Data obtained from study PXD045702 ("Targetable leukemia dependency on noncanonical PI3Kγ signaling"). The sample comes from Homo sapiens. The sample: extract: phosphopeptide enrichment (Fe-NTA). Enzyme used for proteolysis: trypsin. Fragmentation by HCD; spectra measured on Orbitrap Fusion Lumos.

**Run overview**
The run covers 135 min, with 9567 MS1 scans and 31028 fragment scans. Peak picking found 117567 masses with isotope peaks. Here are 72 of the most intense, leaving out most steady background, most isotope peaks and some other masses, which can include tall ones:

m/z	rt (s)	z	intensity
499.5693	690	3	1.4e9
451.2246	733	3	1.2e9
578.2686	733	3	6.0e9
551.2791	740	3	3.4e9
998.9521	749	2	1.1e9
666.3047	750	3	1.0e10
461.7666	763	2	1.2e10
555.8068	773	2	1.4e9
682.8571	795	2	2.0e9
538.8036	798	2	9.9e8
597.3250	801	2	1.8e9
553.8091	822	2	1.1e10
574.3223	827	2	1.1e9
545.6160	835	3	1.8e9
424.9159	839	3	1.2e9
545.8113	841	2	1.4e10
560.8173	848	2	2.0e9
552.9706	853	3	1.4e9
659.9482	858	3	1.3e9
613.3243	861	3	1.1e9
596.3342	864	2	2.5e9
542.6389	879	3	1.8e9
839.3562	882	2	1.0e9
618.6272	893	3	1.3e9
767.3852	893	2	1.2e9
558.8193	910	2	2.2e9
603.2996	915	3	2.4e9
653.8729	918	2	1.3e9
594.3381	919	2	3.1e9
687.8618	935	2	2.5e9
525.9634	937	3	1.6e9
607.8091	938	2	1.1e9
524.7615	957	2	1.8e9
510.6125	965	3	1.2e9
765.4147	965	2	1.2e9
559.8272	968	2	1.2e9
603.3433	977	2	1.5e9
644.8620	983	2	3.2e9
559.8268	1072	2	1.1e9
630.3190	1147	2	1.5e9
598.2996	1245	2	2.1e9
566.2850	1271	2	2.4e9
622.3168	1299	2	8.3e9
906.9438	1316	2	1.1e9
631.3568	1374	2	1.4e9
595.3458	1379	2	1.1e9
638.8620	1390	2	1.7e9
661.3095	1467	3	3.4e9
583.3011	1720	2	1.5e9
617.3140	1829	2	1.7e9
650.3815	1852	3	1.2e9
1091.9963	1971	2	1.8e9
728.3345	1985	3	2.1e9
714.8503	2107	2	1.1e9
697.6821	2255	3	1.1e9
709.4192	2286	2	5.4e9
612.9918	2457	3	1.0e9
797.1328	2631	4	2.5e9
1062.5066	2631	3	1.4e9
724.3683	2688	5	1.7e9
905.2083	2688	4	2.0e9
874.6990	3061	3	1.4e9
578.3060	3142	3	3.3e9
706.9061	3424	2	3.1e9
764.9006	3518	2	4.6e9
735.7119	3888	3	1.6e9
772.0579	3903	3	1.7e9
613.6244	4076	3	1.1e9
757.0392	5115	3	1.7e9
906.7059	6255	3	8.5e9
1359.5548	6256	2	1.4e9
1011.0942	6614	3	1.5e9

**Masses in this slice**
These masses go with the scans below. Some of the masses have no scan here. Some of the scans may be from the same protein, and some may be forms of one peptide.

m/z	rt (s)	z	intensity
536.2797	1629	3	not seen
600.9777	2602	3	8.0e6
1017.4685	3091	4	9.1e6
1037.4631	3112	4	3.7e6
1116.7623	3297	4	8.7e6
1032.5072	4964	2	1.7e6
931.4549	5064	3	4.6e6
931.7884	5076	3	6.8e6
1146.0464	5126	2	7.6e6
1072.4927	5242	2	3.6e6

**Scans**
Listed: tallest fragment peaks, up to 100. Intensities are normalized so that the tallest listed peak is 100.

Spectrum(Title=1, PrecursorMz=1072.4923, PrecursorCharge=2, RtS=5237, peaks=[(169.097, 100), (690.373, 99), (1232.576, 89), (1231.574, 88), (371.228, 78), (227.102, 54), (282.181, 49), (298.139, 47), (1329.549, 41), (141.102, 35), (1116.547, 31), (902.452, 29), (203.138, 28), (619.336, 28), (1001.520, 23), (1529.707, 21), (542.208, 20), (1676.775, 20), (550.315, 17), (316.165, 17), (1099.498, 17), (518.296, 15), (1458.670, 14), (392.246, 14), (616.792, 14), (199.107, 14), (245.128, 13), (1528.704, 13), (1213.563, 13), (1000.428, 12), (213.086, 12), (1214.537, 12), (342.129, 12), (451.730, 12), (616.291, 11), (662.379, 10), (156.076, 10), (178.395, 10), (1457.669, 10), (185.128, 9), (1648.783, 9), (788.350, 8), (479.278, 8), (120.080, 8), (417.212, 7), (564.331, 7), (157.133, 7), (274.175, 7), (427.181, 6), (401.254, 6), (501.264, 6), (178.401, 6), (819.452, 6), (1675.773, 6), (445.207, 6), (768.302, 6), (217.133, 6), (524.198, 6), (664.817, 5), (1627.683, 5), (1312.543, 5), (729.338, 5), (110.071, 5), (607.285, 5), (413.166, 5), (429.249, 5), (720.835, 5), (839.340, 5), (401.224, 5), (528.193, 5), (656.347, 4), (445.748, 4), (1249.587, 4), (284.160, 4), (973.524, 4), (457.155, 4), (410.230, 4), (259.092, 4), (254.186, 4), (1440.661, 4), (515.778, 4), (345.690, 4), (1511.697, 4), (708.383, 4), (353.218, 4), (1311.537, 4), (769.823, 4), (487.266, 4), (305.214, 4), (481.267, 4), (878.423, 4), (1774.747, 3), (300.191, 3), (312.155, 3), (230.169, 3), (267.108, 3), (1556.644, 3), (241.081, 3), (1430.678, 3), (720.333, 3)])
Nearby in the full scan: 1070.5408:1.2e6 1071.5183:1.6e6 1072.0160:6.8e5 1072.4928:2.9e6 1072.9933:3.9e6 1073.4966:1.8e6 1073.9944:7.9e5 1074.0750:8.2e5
Fragment matches:
* 120.080 = immonium F
* 141.102 = internal-AP-CO
* 169.097 = internal-AP
* 185.128 = y2-H2O
* 199.107 = internal-PE-CO
* 203.138 = y2
* 213.086 = internal-PD
* 217.133 = internal-FP-CO
* 227.102 = internal-PE
* 245.128 = internal-FP
* 274.175 = y3
* 282.181 = internal-PAL
* 298.139 = internal-PEA
* 305.214 = tag ion
* 312.155 = internal-PDV
* 316.165 = internal-AFP
* 342.129 = internal-DPE
* 353.218 = y4-H2O
* 371.228 = y4
* 392.246 = b1
* 413.166 = internal-DPEA
* 427.181 = internal-PDVD
* 429.249 = internal-FPAL
* 445.207 = internal-PEAF
* 457.155 = internal-DDPE
* 479.278 = b2
* 518.296 = y5
* 542.208 = internal-PDVDD
* 550.315 = b3
* 619.336 = b4-H3PO4
* 690.373 = b5-H3PO4
* 788.350 = b5
* 902.452 = b7-H3PO4
* 1000.428 = b7
* 1001.520 = b8-H3PO4
* 1099.498 = b8
* 1116.547 = b9-H3PO4
* 1231.574 = b10-H3PO4
* 1232.576 = b10-H3PO4 iso1
* 1311.537 = b10-H2O
* 1312.543 = b10-H2O iso1
* 1329.549 = b10
* 1457.669 = b12-H3PO4
* 1458.670 = b12-H3PO4 iso1
* 1528.704 = b13-H3PO4
* 1529.707 = b13-H3PO4 iso1
* 1675.773 = b14-H3PO4
Rank 1: [TMTpro]-SSAS[Phospho]APDVDDPEAFPALA
Confidence: almost certain

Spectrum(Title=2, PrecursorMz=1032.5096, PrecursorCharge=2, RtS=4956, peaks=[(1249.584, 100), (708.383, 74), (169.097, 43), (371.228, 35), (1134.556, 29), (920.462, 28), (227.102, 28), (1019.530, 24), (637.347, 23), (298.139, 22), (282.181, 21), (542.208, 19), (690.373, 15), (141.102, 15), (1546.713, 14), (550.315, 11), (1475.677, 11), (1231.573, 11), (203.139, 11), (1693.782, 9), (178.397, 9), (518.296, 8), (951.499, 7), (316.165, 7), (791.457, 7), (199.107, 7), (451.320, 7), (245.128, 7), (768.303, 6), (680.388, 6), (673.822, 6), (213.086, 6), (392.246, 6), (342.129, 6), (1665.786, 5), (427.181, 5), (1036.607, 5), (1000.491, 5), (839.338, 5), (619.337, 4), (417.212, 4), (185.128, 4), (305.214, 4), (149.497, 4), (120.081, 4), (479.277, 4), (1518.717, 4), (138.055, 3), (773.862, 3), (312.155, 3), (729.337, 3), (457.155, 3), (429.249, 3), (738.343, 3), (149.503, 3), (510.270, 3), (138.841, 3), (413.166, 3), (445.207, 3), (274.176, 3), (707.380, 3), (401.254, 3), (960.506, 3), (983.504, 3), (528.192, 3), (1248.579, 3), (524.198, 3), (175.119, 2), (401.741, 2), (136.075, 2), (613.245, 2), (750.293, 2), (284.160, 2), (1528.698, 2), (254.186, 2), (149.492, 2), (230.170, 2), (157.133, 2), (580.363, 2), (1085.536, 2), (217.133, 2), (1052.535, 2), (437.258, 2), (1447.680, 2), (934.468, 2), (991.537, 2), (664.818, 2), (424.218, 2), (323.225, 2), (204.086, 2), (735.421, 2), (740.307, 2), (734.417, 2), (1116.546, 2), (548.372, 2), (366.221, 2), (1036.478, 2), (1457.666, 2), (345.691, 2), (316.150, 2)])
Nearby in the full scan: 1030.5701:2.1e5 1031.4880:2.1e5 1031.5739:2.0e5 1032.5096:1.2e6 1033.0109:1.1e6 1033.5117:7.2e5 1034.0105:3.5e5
Against scan 1, the neutral mass is about 79.97 Da lighter. Recurring here: that scan's b1, b2, b3, y2, y3, y4 and y5. Moved by the same mass: that scan's b5 to 708.383, b7 to 920.462, b8 to 1019.530, b10 to 1249.584.
Fragment matches:
* 120.081 = immonium F
* 141.102 = internal-AP-CO
* 169.097 = internal-AP
* 185.128 = y2-H2O
* 199.107 = internal-PE-CO
* 203.139 = y2
* 213.086 = internal-PD
* 217.133 = internal-FP-CO
* 227.102 = internal-PE
* 245.128 = internal-FP
* 274.176 = y3
* 282.181 = internal-PAL
* 298.139 = internal-PEA
* 305.214 = tag ion
* 312.155 = internal-PDV
* 316.165 = internal-AFP
* 342.129 = internal-DPE
* 371.228 = y4
* 392.246 = b1
* 413.166 = internal-DPEA
* 427.181 = internal-PDVD
* 429.249 = internal-FPAL
* 445.207 = internal-PEAF
* 457.155 = internal-DDPE
* 479.277 = b2
* 518.296 = y5
* 542.208 = internal-PDVDD
* 550.315 = b3
* 619.337 = b4-H2O
* 637.347 = b4
* 680.388 = a5
* 690.373 = b5-H2O
* 708.383 = b5
* 920.462 = b7
* 991.537 = a8
* 1019.530 = b8
* 1116.546 = b9-H2O
* 1134.556 = b9
* 1231.573 = b10-H2O
* 1249.584 = b10
* 1447.680 = a12
* 1457.666 = b12-H2O
* 1475.677 = b12
* 1518.717 = a13
* 1528.698 = b13-H2O
* 1546.713 = b13
* 1665.786 = a14
* 1693.782 = b14
Rank 1: [TMTpro]-SSASAPDVDDPEAFPALA
Confidence: almost certain

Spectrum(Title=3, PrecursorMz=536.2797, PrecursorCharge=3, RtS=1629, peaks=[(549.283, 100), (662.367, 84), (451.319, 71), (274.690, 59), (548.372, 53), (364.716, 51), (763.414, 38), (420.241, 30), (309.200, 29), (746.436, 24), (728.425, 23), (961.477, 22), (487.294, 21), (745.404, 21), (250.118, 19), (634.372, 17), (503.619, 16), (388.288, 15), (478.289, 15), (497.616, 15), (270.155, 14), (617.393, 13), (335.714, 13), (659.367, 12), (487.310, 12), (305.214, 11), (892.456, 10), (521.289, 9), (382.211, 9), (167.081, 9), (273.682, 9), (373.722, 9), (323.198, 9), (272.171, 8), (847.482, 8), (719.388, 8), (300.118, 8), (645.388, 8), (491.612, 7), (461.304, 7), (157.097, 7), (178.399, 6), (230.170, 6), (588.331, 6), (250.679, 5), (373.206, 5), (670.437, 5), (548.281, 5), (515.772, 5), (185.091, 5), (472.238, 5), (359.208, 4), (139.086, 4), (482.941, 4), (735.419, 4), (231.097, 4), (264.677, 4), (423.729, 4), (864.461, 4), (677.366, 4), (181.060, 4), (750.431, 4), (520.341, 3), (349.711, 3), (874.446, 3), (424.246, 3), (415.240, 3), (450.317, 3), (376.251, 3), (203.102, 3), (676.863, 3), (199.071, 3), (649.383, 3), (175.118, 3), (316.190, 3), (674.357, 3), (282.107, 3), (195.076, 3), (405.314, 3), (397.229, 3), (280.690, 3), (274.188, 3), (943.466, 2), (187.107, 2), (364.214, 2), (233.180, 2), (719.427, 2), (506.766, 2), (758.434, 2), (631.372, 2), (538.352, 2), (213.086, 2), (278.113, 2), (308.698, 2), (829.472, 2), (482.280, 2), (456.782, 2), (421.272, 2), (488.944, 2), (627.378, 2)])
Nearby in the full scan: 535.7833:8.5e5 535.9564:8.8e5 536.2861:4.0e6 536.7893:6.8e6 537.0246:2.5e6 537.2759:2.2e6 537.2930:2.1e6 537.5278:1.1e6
Fragment matches:
* 203.102 = internal-TE-CO
* 213.086 = internal-TE-H2O
* 231.097 = internal-TE
* 274.690 = y2 2+
* 305.214 = tag ion
* 309.200 = y3-H3PO4 2+
* 373.722 = y4-H3PO4 2+
* 420.241 = b1
* 424.246 = y5-H3PO4 2+
* 451.319 = y1
* 503.619 = prec-H3PO4 3+
* 521.289 = a2
* 548.372 = y2
* 549.283 = b2
* 617.393 = y3-H3PO4
* 634.372 = a3
* 662.367 = b3
* 735.419 = a4
* 745.404 = b4-H2O
* 746.436 = y4-H3PO4
* 763.414 = b4
* 847.482 = y5-H3PO4
* 864.461 = a5
* 874.446 = b5-H2O
* 892.456 = b5
* 961.477 = b6-H3PO4
Rank 1: [TMTpro]-DELTES[Phospho]PK[TMTpro]
Confidence: almost certain

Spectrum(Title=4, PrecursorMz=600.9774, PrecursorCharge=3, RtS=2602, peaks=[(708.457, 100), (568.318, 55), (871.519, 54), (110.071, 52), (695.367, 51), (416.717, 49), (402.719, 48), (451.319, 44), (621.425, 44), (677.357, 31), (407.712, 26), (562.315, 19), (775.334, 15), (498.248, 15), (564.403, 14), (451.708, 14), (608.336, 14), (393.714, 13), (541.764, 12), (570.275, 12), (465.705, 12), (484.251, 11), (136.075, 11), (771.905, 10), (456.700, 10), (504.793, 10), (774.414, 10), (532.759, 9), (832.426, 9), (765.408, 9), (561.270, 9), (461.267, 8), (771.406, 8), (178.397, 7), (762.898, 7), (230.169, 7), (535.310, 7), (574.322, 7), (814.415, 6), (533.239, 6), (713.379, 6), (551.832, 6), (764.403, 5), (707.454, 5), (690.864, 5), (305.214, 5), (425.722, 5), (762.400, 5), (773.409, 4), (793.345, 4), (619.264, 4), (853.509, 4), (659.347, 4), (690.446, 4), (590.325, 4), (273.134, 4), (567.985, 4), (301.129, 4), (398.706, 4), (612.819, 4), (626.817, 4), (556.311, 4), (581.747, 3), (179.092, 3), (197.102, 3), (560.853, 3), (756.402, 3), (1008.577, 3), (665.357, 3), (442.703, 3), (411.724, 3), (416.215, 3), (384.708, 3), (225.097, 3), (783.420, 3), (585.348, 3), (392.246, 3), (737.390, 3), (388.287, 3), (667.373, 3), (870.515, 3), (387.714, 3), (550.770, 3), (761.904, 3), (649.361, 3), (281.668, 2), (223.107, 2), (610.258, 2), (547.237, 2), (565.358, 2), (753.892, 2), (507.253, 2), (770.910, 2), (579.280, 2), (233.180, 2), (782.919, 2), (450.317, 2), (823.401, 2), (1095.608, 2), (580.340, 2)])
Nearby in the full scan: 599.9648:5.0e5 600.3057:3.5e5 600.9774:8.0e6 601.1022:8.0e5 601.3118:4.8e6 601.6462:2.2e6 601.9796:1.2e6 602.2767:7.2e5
Fragment matches:
* 110.071 = immonium H
* 136.075 = immonium Y
* 197.102 = internal-SH-CO
* 225.097 = internal-SH
* 273.134 = internal-HY-CO
* 301.129 = internal-HY
* 305.214 = tag ion
* 392.246 = b1
* 416.717 = b5-H3PO4 2+
* 451.319 = y1
* 456.700 = b5-H2O 2+
* 461.267 = b2-H3PO4
* 465.705 = b5 2+
* 498.248 = b6-H3PO4 2+
* 504.793 = y6 2+
* 541.764 = b7-H3PO4 2+
* 547.237 = b6 2+
* 564.403 = y2
* 568.318 = prec-H3PO4 3+
* 570.275 = b8-H3PO4 2+
* 581.747 = b7-H2O 2+
* 608.336 = b3-H3PO4
* 610.258 = b8-H2O 2+
* 619.264 = b8 2+
* 621.425 = y3
* 626.817 = b9-H3PO4 2+
* 690.446 = y4-H2O
* 695.367 = b4-H3PO4
* 708.457 = y4
* 775.334 = b4-H2O
* 793.345 = b4
* 832.426 = b5-H3PO4
* 853.509 = y5-H2O
* 871.519 = y5
* 1008.577 = y6
* 1095.608 = y7
Rank 1: [TMTpro]-SS[Phospho]FSHYSGLK[TMTpro]
Confidence: more likely than not
Runners-up: [TMTpro]-S[Phospho]SFSHYSGLK[TMTpro] - less likely

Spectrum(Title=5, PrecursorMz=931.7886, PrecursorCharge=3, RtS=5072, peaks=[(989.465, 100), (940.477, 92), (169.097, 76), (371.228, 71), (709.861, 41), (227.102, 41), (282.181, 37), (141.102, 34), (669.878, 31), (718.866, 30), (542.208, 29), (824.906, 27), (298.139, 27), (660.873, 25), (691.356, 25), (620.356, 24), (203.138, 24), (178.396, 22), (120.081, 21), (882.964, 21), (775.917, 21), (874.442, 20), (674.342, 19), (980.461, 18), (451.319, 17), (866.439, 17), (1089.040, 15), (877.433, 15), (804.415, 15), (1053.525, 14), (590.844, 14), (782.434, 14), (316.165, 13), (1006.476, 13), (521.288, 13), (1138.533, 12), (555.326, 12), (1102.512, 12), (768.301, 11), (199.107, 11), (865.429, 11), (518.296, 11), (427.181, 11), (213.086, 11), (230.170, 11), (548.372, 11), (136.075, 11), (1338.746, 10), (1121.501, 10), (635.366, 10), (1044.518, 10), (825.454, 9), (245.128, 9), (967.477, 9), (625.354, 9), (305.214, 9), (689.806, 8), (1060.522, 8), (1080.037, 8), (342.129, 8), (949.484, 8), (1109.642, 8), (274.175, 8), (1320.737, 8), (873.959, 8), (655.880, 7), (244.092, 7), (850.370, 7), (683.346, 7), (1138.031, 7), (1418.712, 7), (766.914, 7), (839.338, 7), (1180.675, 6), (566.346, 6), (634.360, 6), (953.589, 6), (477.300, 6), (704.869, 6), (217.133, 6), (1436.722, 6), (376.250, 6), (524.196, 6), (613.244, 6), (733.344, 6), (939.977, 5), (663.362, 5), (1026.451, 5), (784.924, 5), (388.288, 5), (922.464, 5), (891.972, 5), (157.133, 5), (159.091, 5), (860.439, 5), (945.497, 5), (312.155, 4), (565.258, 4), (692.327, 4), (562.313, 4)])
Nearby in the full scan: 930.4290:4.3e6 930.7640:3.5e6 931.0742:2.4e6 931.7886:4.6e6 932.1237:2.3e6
Fragment matches:
* 120.081 = immonium F
* 141.102 = internal-AP-CO
* 169.097 = internal-AP
* 199.107 = internal-PE-CO
* 203.138 = y2
* 213.086 = internal-PD
* 217.133 = internal-FP-CO
* 227.102 = internal-PE
* 245.128 = internal-FP
* 274.175 = y3
* 282.181 = internal-PAL
* 298.139 = internal-PEA
* 305.214 = tag ion
* 312.155 = internal-PDV
* 316.165 = internal-AFP
* 342.129 = internal-DPE
* 371.228 = y4
* 427.181 = internal-PDVD
* 477.300 = b3 2+
* 518.296 = y5
* 521.288 = b2
* 542.208 = internal-PDVDD
* 555.326 = b5-H3PO4 2+
* 590.844 = b6-H3PO4 2+
* 634.360 = b7-H3PO4 2+
* 635.366 = internal-DK[TMTpro]S
* 669.878 = b8-H3PO4 2+
* 674.342 = b7-H2O 2+
* 683.346 = b7 2+
* 709.861 = b8-H2O 2+
* 718.866 = b8 2+
* 775.917 = b10-H3PO4 2+
* 824.906 = b10 2+
* 825.454 = b11-H3PO4 2+
* 865.429 = b11-H2O 2+
* 874.442 = b11 2+
* 882.964 = b12-H3PO4 2+
* 940.477 = b13-H3PO4 2+
* 953.589 = b3
* 980.461 = b13-H2O 2+
* 989.465 = b13 2+
* 1053.525 = b15-H3PO4 2+
* 1089.040 = b16-H3PO4 2+
* 1102.512 = b15 2+
* 1109.642 = b5-H3PO4
* 1138.031 = b16 2+
* 1138.533 = b16 2+ iso1
* 1180.675 = b6-H3PO4
* 1338.746 = b8-H3PO4
* 1418.712 = b8-H2O
* 1436.722 = b8
Rank 1: [TMTpro]-TDK[TMTpro]SS[Phospho]ASAPDVDDPEAFPALA via the M+1 peak
Confidence: about even
Runners-up: [TMTpro]-TDK[TMTpro]S[Phospho]SASAPDVDDPEAFPALA via the M+1 peak - about even

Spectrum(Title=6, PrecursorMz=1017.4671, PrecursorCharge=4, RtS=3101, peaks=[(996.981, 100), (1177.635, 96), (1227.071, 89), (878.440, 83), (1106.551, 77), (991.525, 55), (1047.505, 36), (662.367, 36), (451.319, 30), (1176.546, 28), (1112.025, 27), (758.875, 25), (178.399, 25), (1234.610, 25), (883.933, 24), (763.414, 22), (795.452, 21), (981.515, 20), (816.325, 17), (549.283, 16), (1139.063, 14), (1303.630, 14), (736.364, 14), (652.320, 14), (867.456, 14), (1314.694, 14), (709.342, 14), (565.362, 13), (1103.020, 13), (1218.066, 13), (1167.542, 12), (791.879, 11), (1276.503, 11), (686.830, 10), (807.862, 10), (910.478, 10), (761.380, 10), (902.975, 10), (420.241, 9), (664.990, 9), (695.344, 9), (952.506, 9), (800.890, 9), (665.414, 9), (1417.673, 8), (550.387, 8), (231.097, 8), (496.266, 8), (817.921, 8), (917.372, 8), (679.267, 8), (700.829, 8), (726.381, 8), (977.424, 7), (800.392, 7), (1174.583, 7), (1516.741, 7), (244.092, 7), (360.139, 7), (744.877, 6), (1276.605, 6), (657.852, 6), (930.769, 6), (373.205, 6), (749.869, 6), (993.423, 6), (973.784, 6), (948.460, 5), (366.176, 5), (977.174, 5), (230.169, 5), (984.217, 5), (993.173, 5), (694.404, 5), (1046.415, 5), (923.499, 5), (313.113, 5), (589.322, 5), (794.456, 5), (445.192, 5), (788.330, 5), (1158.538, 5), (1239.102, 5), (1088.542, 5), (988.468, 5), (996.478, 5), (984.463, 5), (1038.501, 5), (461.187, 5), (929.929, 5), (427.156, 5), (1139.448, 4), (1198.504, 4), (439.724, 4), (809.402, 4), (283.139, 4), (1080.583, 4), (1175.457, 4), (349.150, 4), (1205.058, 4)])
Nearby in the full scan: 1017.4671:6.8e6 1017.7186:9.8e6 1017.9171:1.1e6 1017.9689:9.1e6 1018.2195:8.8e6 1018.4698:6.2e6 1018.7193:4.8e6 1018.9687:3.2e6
Fragment matches:
* 231.097 = internal-TE
* 244.092 = internal-DQ
* 360.139 = internal-TEE
* 420.241 = b1
* 445.192 = internal-TDLD
* 451.319 = y1
* 461.187 = internal-TEET
* 549.283 = b2
* 565.362 = y2
* 589.322 = y8 2+
* 657.852 = y9 2+
* 662.367 = b3
* 664.990 = y15 3+
* 679.267 = internal-PEGEEH
* 694.404 = y3
* 726.381 = y10 2+
* 763.414 = b4
* 795.452 = y4
* 878.440 = b5
* 883.933 = y13 2+
* 910.478 = y5
* 948.460 = y14 2+
* 981.515 = y6
* 988.468 = y15-NH3 2+
* 991.525 = b6
* 996.981 = y15 2+
* 1038.501 = y16-H2O 2+
* 1047.505 = y16 2+
* 1080.583 = y7
* 1088.542 = b7-H2O
* 1103.020 = y17-H2O 2+
* 1106.551 = b7
* 1112.025 = y17 2+
* 1167.542 = y18-H2O 2+
* 1176.546 = y18 2+
* 1177.635 = y8
* 1218.066 = y19-H2O 2+
* 1227.071 = y19 2+
* 1234.610 = b8
* 1276.605 = y20 2+
* 1303.630 = b9-H3PO4
* 1314.694 = y9
* 1417.673 = b10-H3PO4
* 1516.741 = b11-H3PO4
Rank 1: [TMTpro]-DELTDLDQS[Phospho]NVTEETPEGEEHHPVADTENK[TMTpro]
Confidence: almost certain

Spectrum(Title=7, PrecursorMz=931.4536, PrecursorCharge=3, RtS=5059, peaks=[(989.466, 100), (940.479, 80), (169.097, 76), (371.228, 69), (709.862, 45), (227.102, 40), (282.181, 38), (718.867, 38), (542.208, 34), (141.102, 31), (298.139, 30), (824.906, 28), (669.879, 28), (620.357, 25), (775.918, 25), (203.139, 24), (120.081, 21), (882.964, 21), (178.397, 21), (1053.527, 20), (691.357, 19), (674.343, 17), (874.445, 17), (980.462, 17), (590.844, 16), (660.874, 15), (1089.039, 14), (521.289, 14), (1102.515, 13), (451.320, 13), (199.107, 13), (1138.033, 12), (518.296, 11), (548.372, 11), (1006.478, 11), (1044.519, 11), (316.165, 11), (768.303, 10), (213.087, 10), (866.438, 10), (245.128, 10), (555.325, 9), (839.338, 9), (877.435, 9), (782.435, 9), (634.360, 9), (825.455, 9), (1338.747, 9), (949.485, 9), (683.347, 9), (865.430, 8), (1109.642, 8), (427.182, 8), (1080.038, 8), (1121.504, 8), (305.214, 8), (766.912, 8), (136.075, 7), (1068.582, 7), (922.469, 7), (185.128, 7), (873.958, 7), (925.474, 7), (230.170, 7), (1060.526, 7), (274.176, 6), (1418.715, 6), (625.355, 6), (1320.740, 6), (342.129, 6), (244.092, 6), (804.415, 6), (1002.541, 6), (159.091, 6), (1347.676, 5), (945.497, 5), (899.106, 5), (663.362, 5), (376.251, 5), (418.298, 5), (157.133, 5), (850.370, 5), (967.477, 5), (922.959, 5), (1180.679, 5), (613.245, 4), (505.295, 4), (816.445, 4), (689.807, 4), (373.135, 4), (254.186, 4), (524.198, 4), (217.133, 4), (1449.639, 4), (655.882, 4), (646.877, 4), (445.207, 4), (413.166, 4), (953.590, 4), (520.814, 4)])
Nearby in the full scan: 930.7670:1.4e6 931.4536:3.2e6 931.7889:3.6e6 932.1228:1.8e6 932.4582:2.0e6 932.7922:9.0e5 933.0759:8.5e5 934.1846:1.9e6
Relative to scan 1, this peptide measures about 648.37 Da heavier. Shared peaks include that scan's y2, y3, y4 and y5.
Fragment matches:
* 120.081 = immonium F
* 141.102 = internal-AP-CO
* 169.097 = internal-AP
* 185.128 = y2-H2O
* 199.107 = internal-PE-CO
* 203.139 = y2
* 213.087 = internal-PD
* 217.133 = internal-FP-CO
* 227.102 = internal-PE
* 245.128 = internal-FP
* 274.176 = y3
* 282.181 = internal-PAL
* 298.139 = internal-PEA
* 305.214 = tag ion
* 316.165 = internal-AFP
* 342.129 = internal-DPE
* 371.228 = y4
* 413.166 = internal-DPEA
* 427.182 = internal-PDVD
* 445.207 = internal-PEAF
* 518.296 = y5
* 520.814 = b4 2+
* 521.289 = b2
* 542.208 = internal-PDVDD
* 555.325 = b5-H3PO4 2+
* 590.844 = b6-H3PO4 2+
* 634.360 = b7-H3PO4 2+
* 669.879 = b8-H3PO4 2+
* 674.343 = b7-H2O 2+
* 683.347 = b7 2+
* 709.862 = b8-H2O 2+
* 718.867 = b8 2+
* 775.918 = b10-H3PO4 2+
* 824.906 = b10 2+
* 825.455 = b11-H3PO4 2+
* 865.430 = b11-H2O 2+
* 874.445 = b11 2+
* 882.964 = b12-H3PO4 2+
* 940.479 = b13-H3PO4 2+
* 953.590 = b3
* 980.462 = b13-H2O 2+
* 989.466 = b13 2+
* 1053.527 = b15-H3PO4 2+
* 1089.039 = b16-H3PO4 2+
* 1102.515 = b15 2+
* 1109.642 = b5-H3PO4
* 1138.033 = b16 2+
* 1180.679 = b6-H3PO4
* 1338.747 = b8-H3PO4
* 1347.676 = b7-H2O
* 1418.715 = b8-H2O
Rank 1: [TMTpro]-TDK[TMTpro]SS[Phospho]ASAPDVDDPEAFPALA
Confidence: about even
Runners-up: [TMTpro]-TDK[TMTpro]S[Phospho]SASAPDVDDPEAFPALA - about even

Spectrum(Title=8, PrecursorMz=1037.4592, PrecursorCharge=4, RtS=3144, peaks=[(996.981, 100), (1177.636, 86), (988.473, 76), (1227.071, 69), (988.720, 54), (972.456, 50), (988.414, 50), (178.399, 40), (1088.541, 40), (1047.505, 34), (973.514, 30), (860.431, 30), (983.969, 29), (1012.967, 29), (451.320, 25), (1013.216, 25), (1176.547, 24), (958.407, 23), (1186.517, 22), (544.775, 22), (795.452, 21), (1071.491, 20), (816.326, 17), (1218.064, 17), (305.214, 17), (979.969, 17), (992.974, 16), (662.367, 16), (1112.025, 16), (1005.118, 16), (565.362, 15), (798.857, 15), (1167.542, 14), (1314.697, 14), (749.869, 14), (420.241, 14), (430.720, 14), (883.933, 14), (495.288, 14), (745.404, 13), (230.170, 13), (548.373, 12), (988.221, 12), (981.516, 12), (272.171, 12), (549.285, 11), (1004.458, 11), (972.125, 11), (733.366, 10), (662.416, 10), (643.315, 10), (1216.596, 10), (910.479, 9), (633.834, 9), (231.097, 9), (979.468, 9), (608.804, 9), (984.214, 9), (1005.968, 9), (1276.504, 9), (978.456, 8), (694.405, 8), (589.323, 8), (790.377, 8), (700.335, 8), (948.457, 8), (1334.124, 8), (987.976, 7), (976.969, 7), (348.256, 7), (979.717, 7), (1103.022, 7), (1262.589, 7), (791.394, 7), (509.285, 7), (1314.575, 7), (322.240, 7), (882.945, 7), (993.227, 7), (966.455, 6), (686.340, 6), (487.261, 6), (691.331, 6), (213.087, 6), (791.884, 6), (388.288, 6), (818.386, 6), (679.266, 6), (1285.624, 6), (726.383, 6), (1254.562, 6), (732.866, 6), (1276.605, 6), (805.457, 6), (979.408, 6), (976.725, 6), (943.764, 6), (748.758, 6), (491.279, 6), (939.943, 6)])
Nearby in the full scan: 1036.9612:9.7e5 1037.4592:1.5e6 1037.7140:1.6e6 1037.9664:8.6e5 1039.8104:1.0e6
Compared with scan 6, the neutral mass is about 79.97 Da heavier. The peaks in common include that scan's y13 2+, y14 2+, y15 2+, y16 2+, y17 2+, y18 2+, y19 2+ and y20 2+. Moved by the same mass: that scan's b5 to 958.407, b6 to 1071.491, b7 to 1186.517, b8 to 1314.575.
Fragment matches:
* 213.087 = internal-TE-H2O
* 231.097 = internal-TE
* 305.214 = tag ion
* 420.241 = b1
* 451.320 = y1
* 549.285 = b2
* 565.362 = y2
* 589.323 = y8 2+
* 662.367 = b3
* 679.266 = internal-PEGEEH
* 694.405 = y3
* 726.383 = y10 2+
* 745.404 = b4-H3PO4
* 795.452 = y4
* 818.386 = y19 3+
* 860.431 = b5-H3PO4
* 883.933 = y13 2+
* 910.479 = y5
* 939.943 = y14-NH3 2+
* 948.457 = y14 2+
* 958.407 = b5
* 973.514 = b6-H3PO4
* 981.516 = y6
* 987.976 = y15-H2O 2+
* 988.473 = y15-NH3 2+
* 996.981 = y15 2+
* 1012.967 = prec-H3PO4 4+
* 1013.216 = prec-H3PO4 4+ iso1
* 1047.505 = y16 2+
* 1071.491 = b6
* 1088.541 = b7-H3PO4
* 1103.022 = y17-H2O 2+
* 1112.025 = y17 2+
* 1167.542 = y18-H2O 2+
* 1176.547 = y18 2+
* 1177.636 = y8
* 1186.517 = b7
* 1216.596 = b8-H3PO4
* 1218.064 = y19-H2O 2+
* 1227.071 = y19 2+
* 1276.605 = y20 2+
* 1314.575 = b8
* 1314.697 = y9
Rank 1: [TMTpro]-DELT[Phospho]DLDQS[Phospho]NVTEETPEGEEHHPVADTENK[TMTpro]
Confidence: highly likely
Runners-up: [TMTpro]-DELT[Phospho]DLDQSNVT[Phospho]EETPEGEEHHPVADTENK[TMTpro] - less likely

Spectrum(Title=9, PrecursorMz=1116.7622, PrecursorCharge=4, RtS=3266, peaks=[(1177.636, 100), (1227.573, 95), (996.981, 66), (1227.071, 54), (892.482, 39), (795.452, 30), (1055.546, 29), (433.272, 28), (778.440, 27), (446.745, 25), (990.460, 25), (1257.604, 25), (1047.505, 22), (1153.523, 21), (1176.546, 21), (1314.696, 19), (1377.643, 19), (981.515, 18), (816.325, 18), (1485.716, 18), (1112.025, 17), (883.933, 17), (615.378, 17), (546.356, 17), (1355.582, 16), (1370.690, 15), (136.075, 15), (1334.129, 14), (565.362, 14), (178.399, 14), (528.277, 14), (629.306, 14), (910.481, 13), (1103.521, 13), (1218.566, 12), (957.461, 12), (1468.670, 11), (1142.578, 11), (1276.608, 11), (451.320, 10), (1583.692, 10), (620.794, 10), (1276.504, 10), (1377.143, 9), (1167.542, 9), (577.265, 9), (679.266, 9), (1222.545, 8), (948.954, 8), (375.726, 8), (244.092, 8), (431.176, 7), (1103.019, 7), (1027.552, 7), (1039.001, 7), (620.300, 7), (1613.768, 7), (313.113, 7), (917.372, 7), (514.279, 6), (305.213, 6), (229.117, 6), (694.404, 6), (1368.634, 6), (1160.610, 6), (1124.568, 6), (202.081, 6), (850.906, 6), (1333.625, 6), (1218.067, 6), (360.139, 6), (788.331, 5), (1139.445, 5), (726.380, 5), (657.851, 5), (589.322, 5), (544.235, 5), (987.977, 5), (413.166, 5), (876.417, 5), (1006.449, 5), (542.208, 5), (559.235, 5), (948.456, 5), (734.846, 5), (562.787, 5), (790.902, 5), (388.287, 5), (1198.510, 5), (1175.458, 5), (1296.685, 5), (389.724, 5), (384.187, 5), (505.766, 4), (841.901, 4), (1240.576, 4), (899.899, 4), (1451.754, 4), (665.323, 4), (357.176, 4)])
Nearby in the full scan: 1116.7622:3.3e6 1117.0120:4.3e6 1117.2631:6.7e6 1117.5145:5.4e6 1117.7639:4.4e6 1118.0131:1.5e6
Fragment matches:
* 136.075 = immonium Y
* 202.081 = internal-SN
* 229.117 = internal-DL
* 244.092 = internal-DQ
* 305.213 = tag ion
* 357.176 = internal-LDQ
* 360.139 = internal-TEE
* 413.166 = internal-PEGE
* 431.176 = internal-SDLD
* 433.272 = b1
* 451.320 = y1
* 542.208 = internal-PEGEE
* 546.356 = b2
* 565.362 = y2
* 589.322 = y8 2+
* 615.378 = b3-H3PO4
* 657.851 = y9 2+
* 679.266 = internal-PEGEEH
* 694.404 = y3
* 726.380 = y10 2+
* 778.440 = b4-H3PO4
* 790.902 = y11 2+
* 795.452 = y4
* 876.417 = b4
* 883.933 = y13 2+
* 892.482 = b5-H3PO4
* 910.481 = y5
* 948.456 = y14 2+
* 948.954 = y14 2+ iso1
* 981.515 = y6
* 987.977 = y15-H2O 2+
* 990.460 = b5
* 996.981 = y15 2+
* 1039.001 = y16-NH3 2+
* 1047.505 = y16 2+
* 1055.546 = b6-H3PO4
* 1103.019 = y17-H2O 2+
* 1103.521 = y17-NH3 2+
* 1112.025 = y17 2+
* 1142.578 = b7-H3PO4
* 1153.523 = b6
* 1160.610 = y8-NH3
* 1167.542 = y18-H2O 2+
* 1176.546 = y18 2+
* 1177.636 = y8
* 1218.067 = y19-H2O 2+
* 1218.566 = y19-NH3 2+
* 1222.545 = b7-H2O
* 1227.071 = y19 2+
* 1227.573 = y19 2+ iso1
* 1257.604 = b8-H3PO4
* 1276.608 = y20 2+
* 1296.685 = y9-H2O
* 1314.696 = y9
* 1333.625 = y21 2+
* 1334.129 = y21 2+ iso1
* 1355.582 = b8
* 1368.634 = y22-NH3 2+
* 1370.690 = b9-H3PO4
* 1377.143 = y22 2+
* 1377.643 = y22 2+ iso1
* 1451.754 = y10
* 1468.670 = b9
* 1485.716 = b10-H3PO4
* 1583.692 = b10
* 1613.768 = b11-H3PO4
Rank 1: [TMTpro]-QIS[Phospho]YNYSDLDQSNVTEETPEGEEHHPVADTENK[TMTpro]
Confidence: almost certain

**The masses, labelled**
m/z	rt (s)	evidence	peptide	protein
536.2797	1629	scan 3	[TMTpro]-DELTES[Phospho]PK[TMTpro]	SERBP1
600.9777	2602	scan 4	[TMTpro]-SS[Phospho]FSHYSGLK[TMTpro] (site uncertain)	SERBP1
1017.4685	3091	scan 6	[TMTpro]-DELTDLDQS[Phospho]NVTEETPEGEEHHPVADTENK[TMTpro]	a variant or close relative of SERBP1
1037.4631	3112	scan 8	[TMTpro]-DELT[Phospho]DLDQS[Phospho]NVTEETPEGEEHHPVADTENK[TMTpro] (site uncertain)	a variant or close relative of SERBP1
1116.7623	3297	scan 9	[TMTpro]-QIS[Phospho]YNYSDLDQSNVTEETPEGEEHHPVADTENK[TMTpro]	SERBP1
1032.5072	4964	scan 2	[TMTpro]-SSASAPDVDDPEAFPALA	SERBP1
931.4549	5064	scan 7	[TMTpro]-TDK[TMTpro]SS[Phospho]ASAPDVDDPEAFPALA (site uncertain)	SERBP1
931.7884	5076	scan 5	[TMTpro]-TDK[TMTpro]SS[Phospho]ASAPDVDDPEAFPALA via the M+1 peak (site uncertain)	SERBP1
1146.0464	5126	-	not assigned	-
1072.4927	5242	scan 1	[TMTpro]-SSAS[Phospho]APDVDDPEAFPALA	SERBP1

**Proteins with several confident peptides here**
- Scans 1, 2, 3, 4, 5, 6, 7, 8 and 9: 6 peptides of SERPINE1 mRNA-binding protein 1 (SERBP1, Q8NC51) or of its close relatives.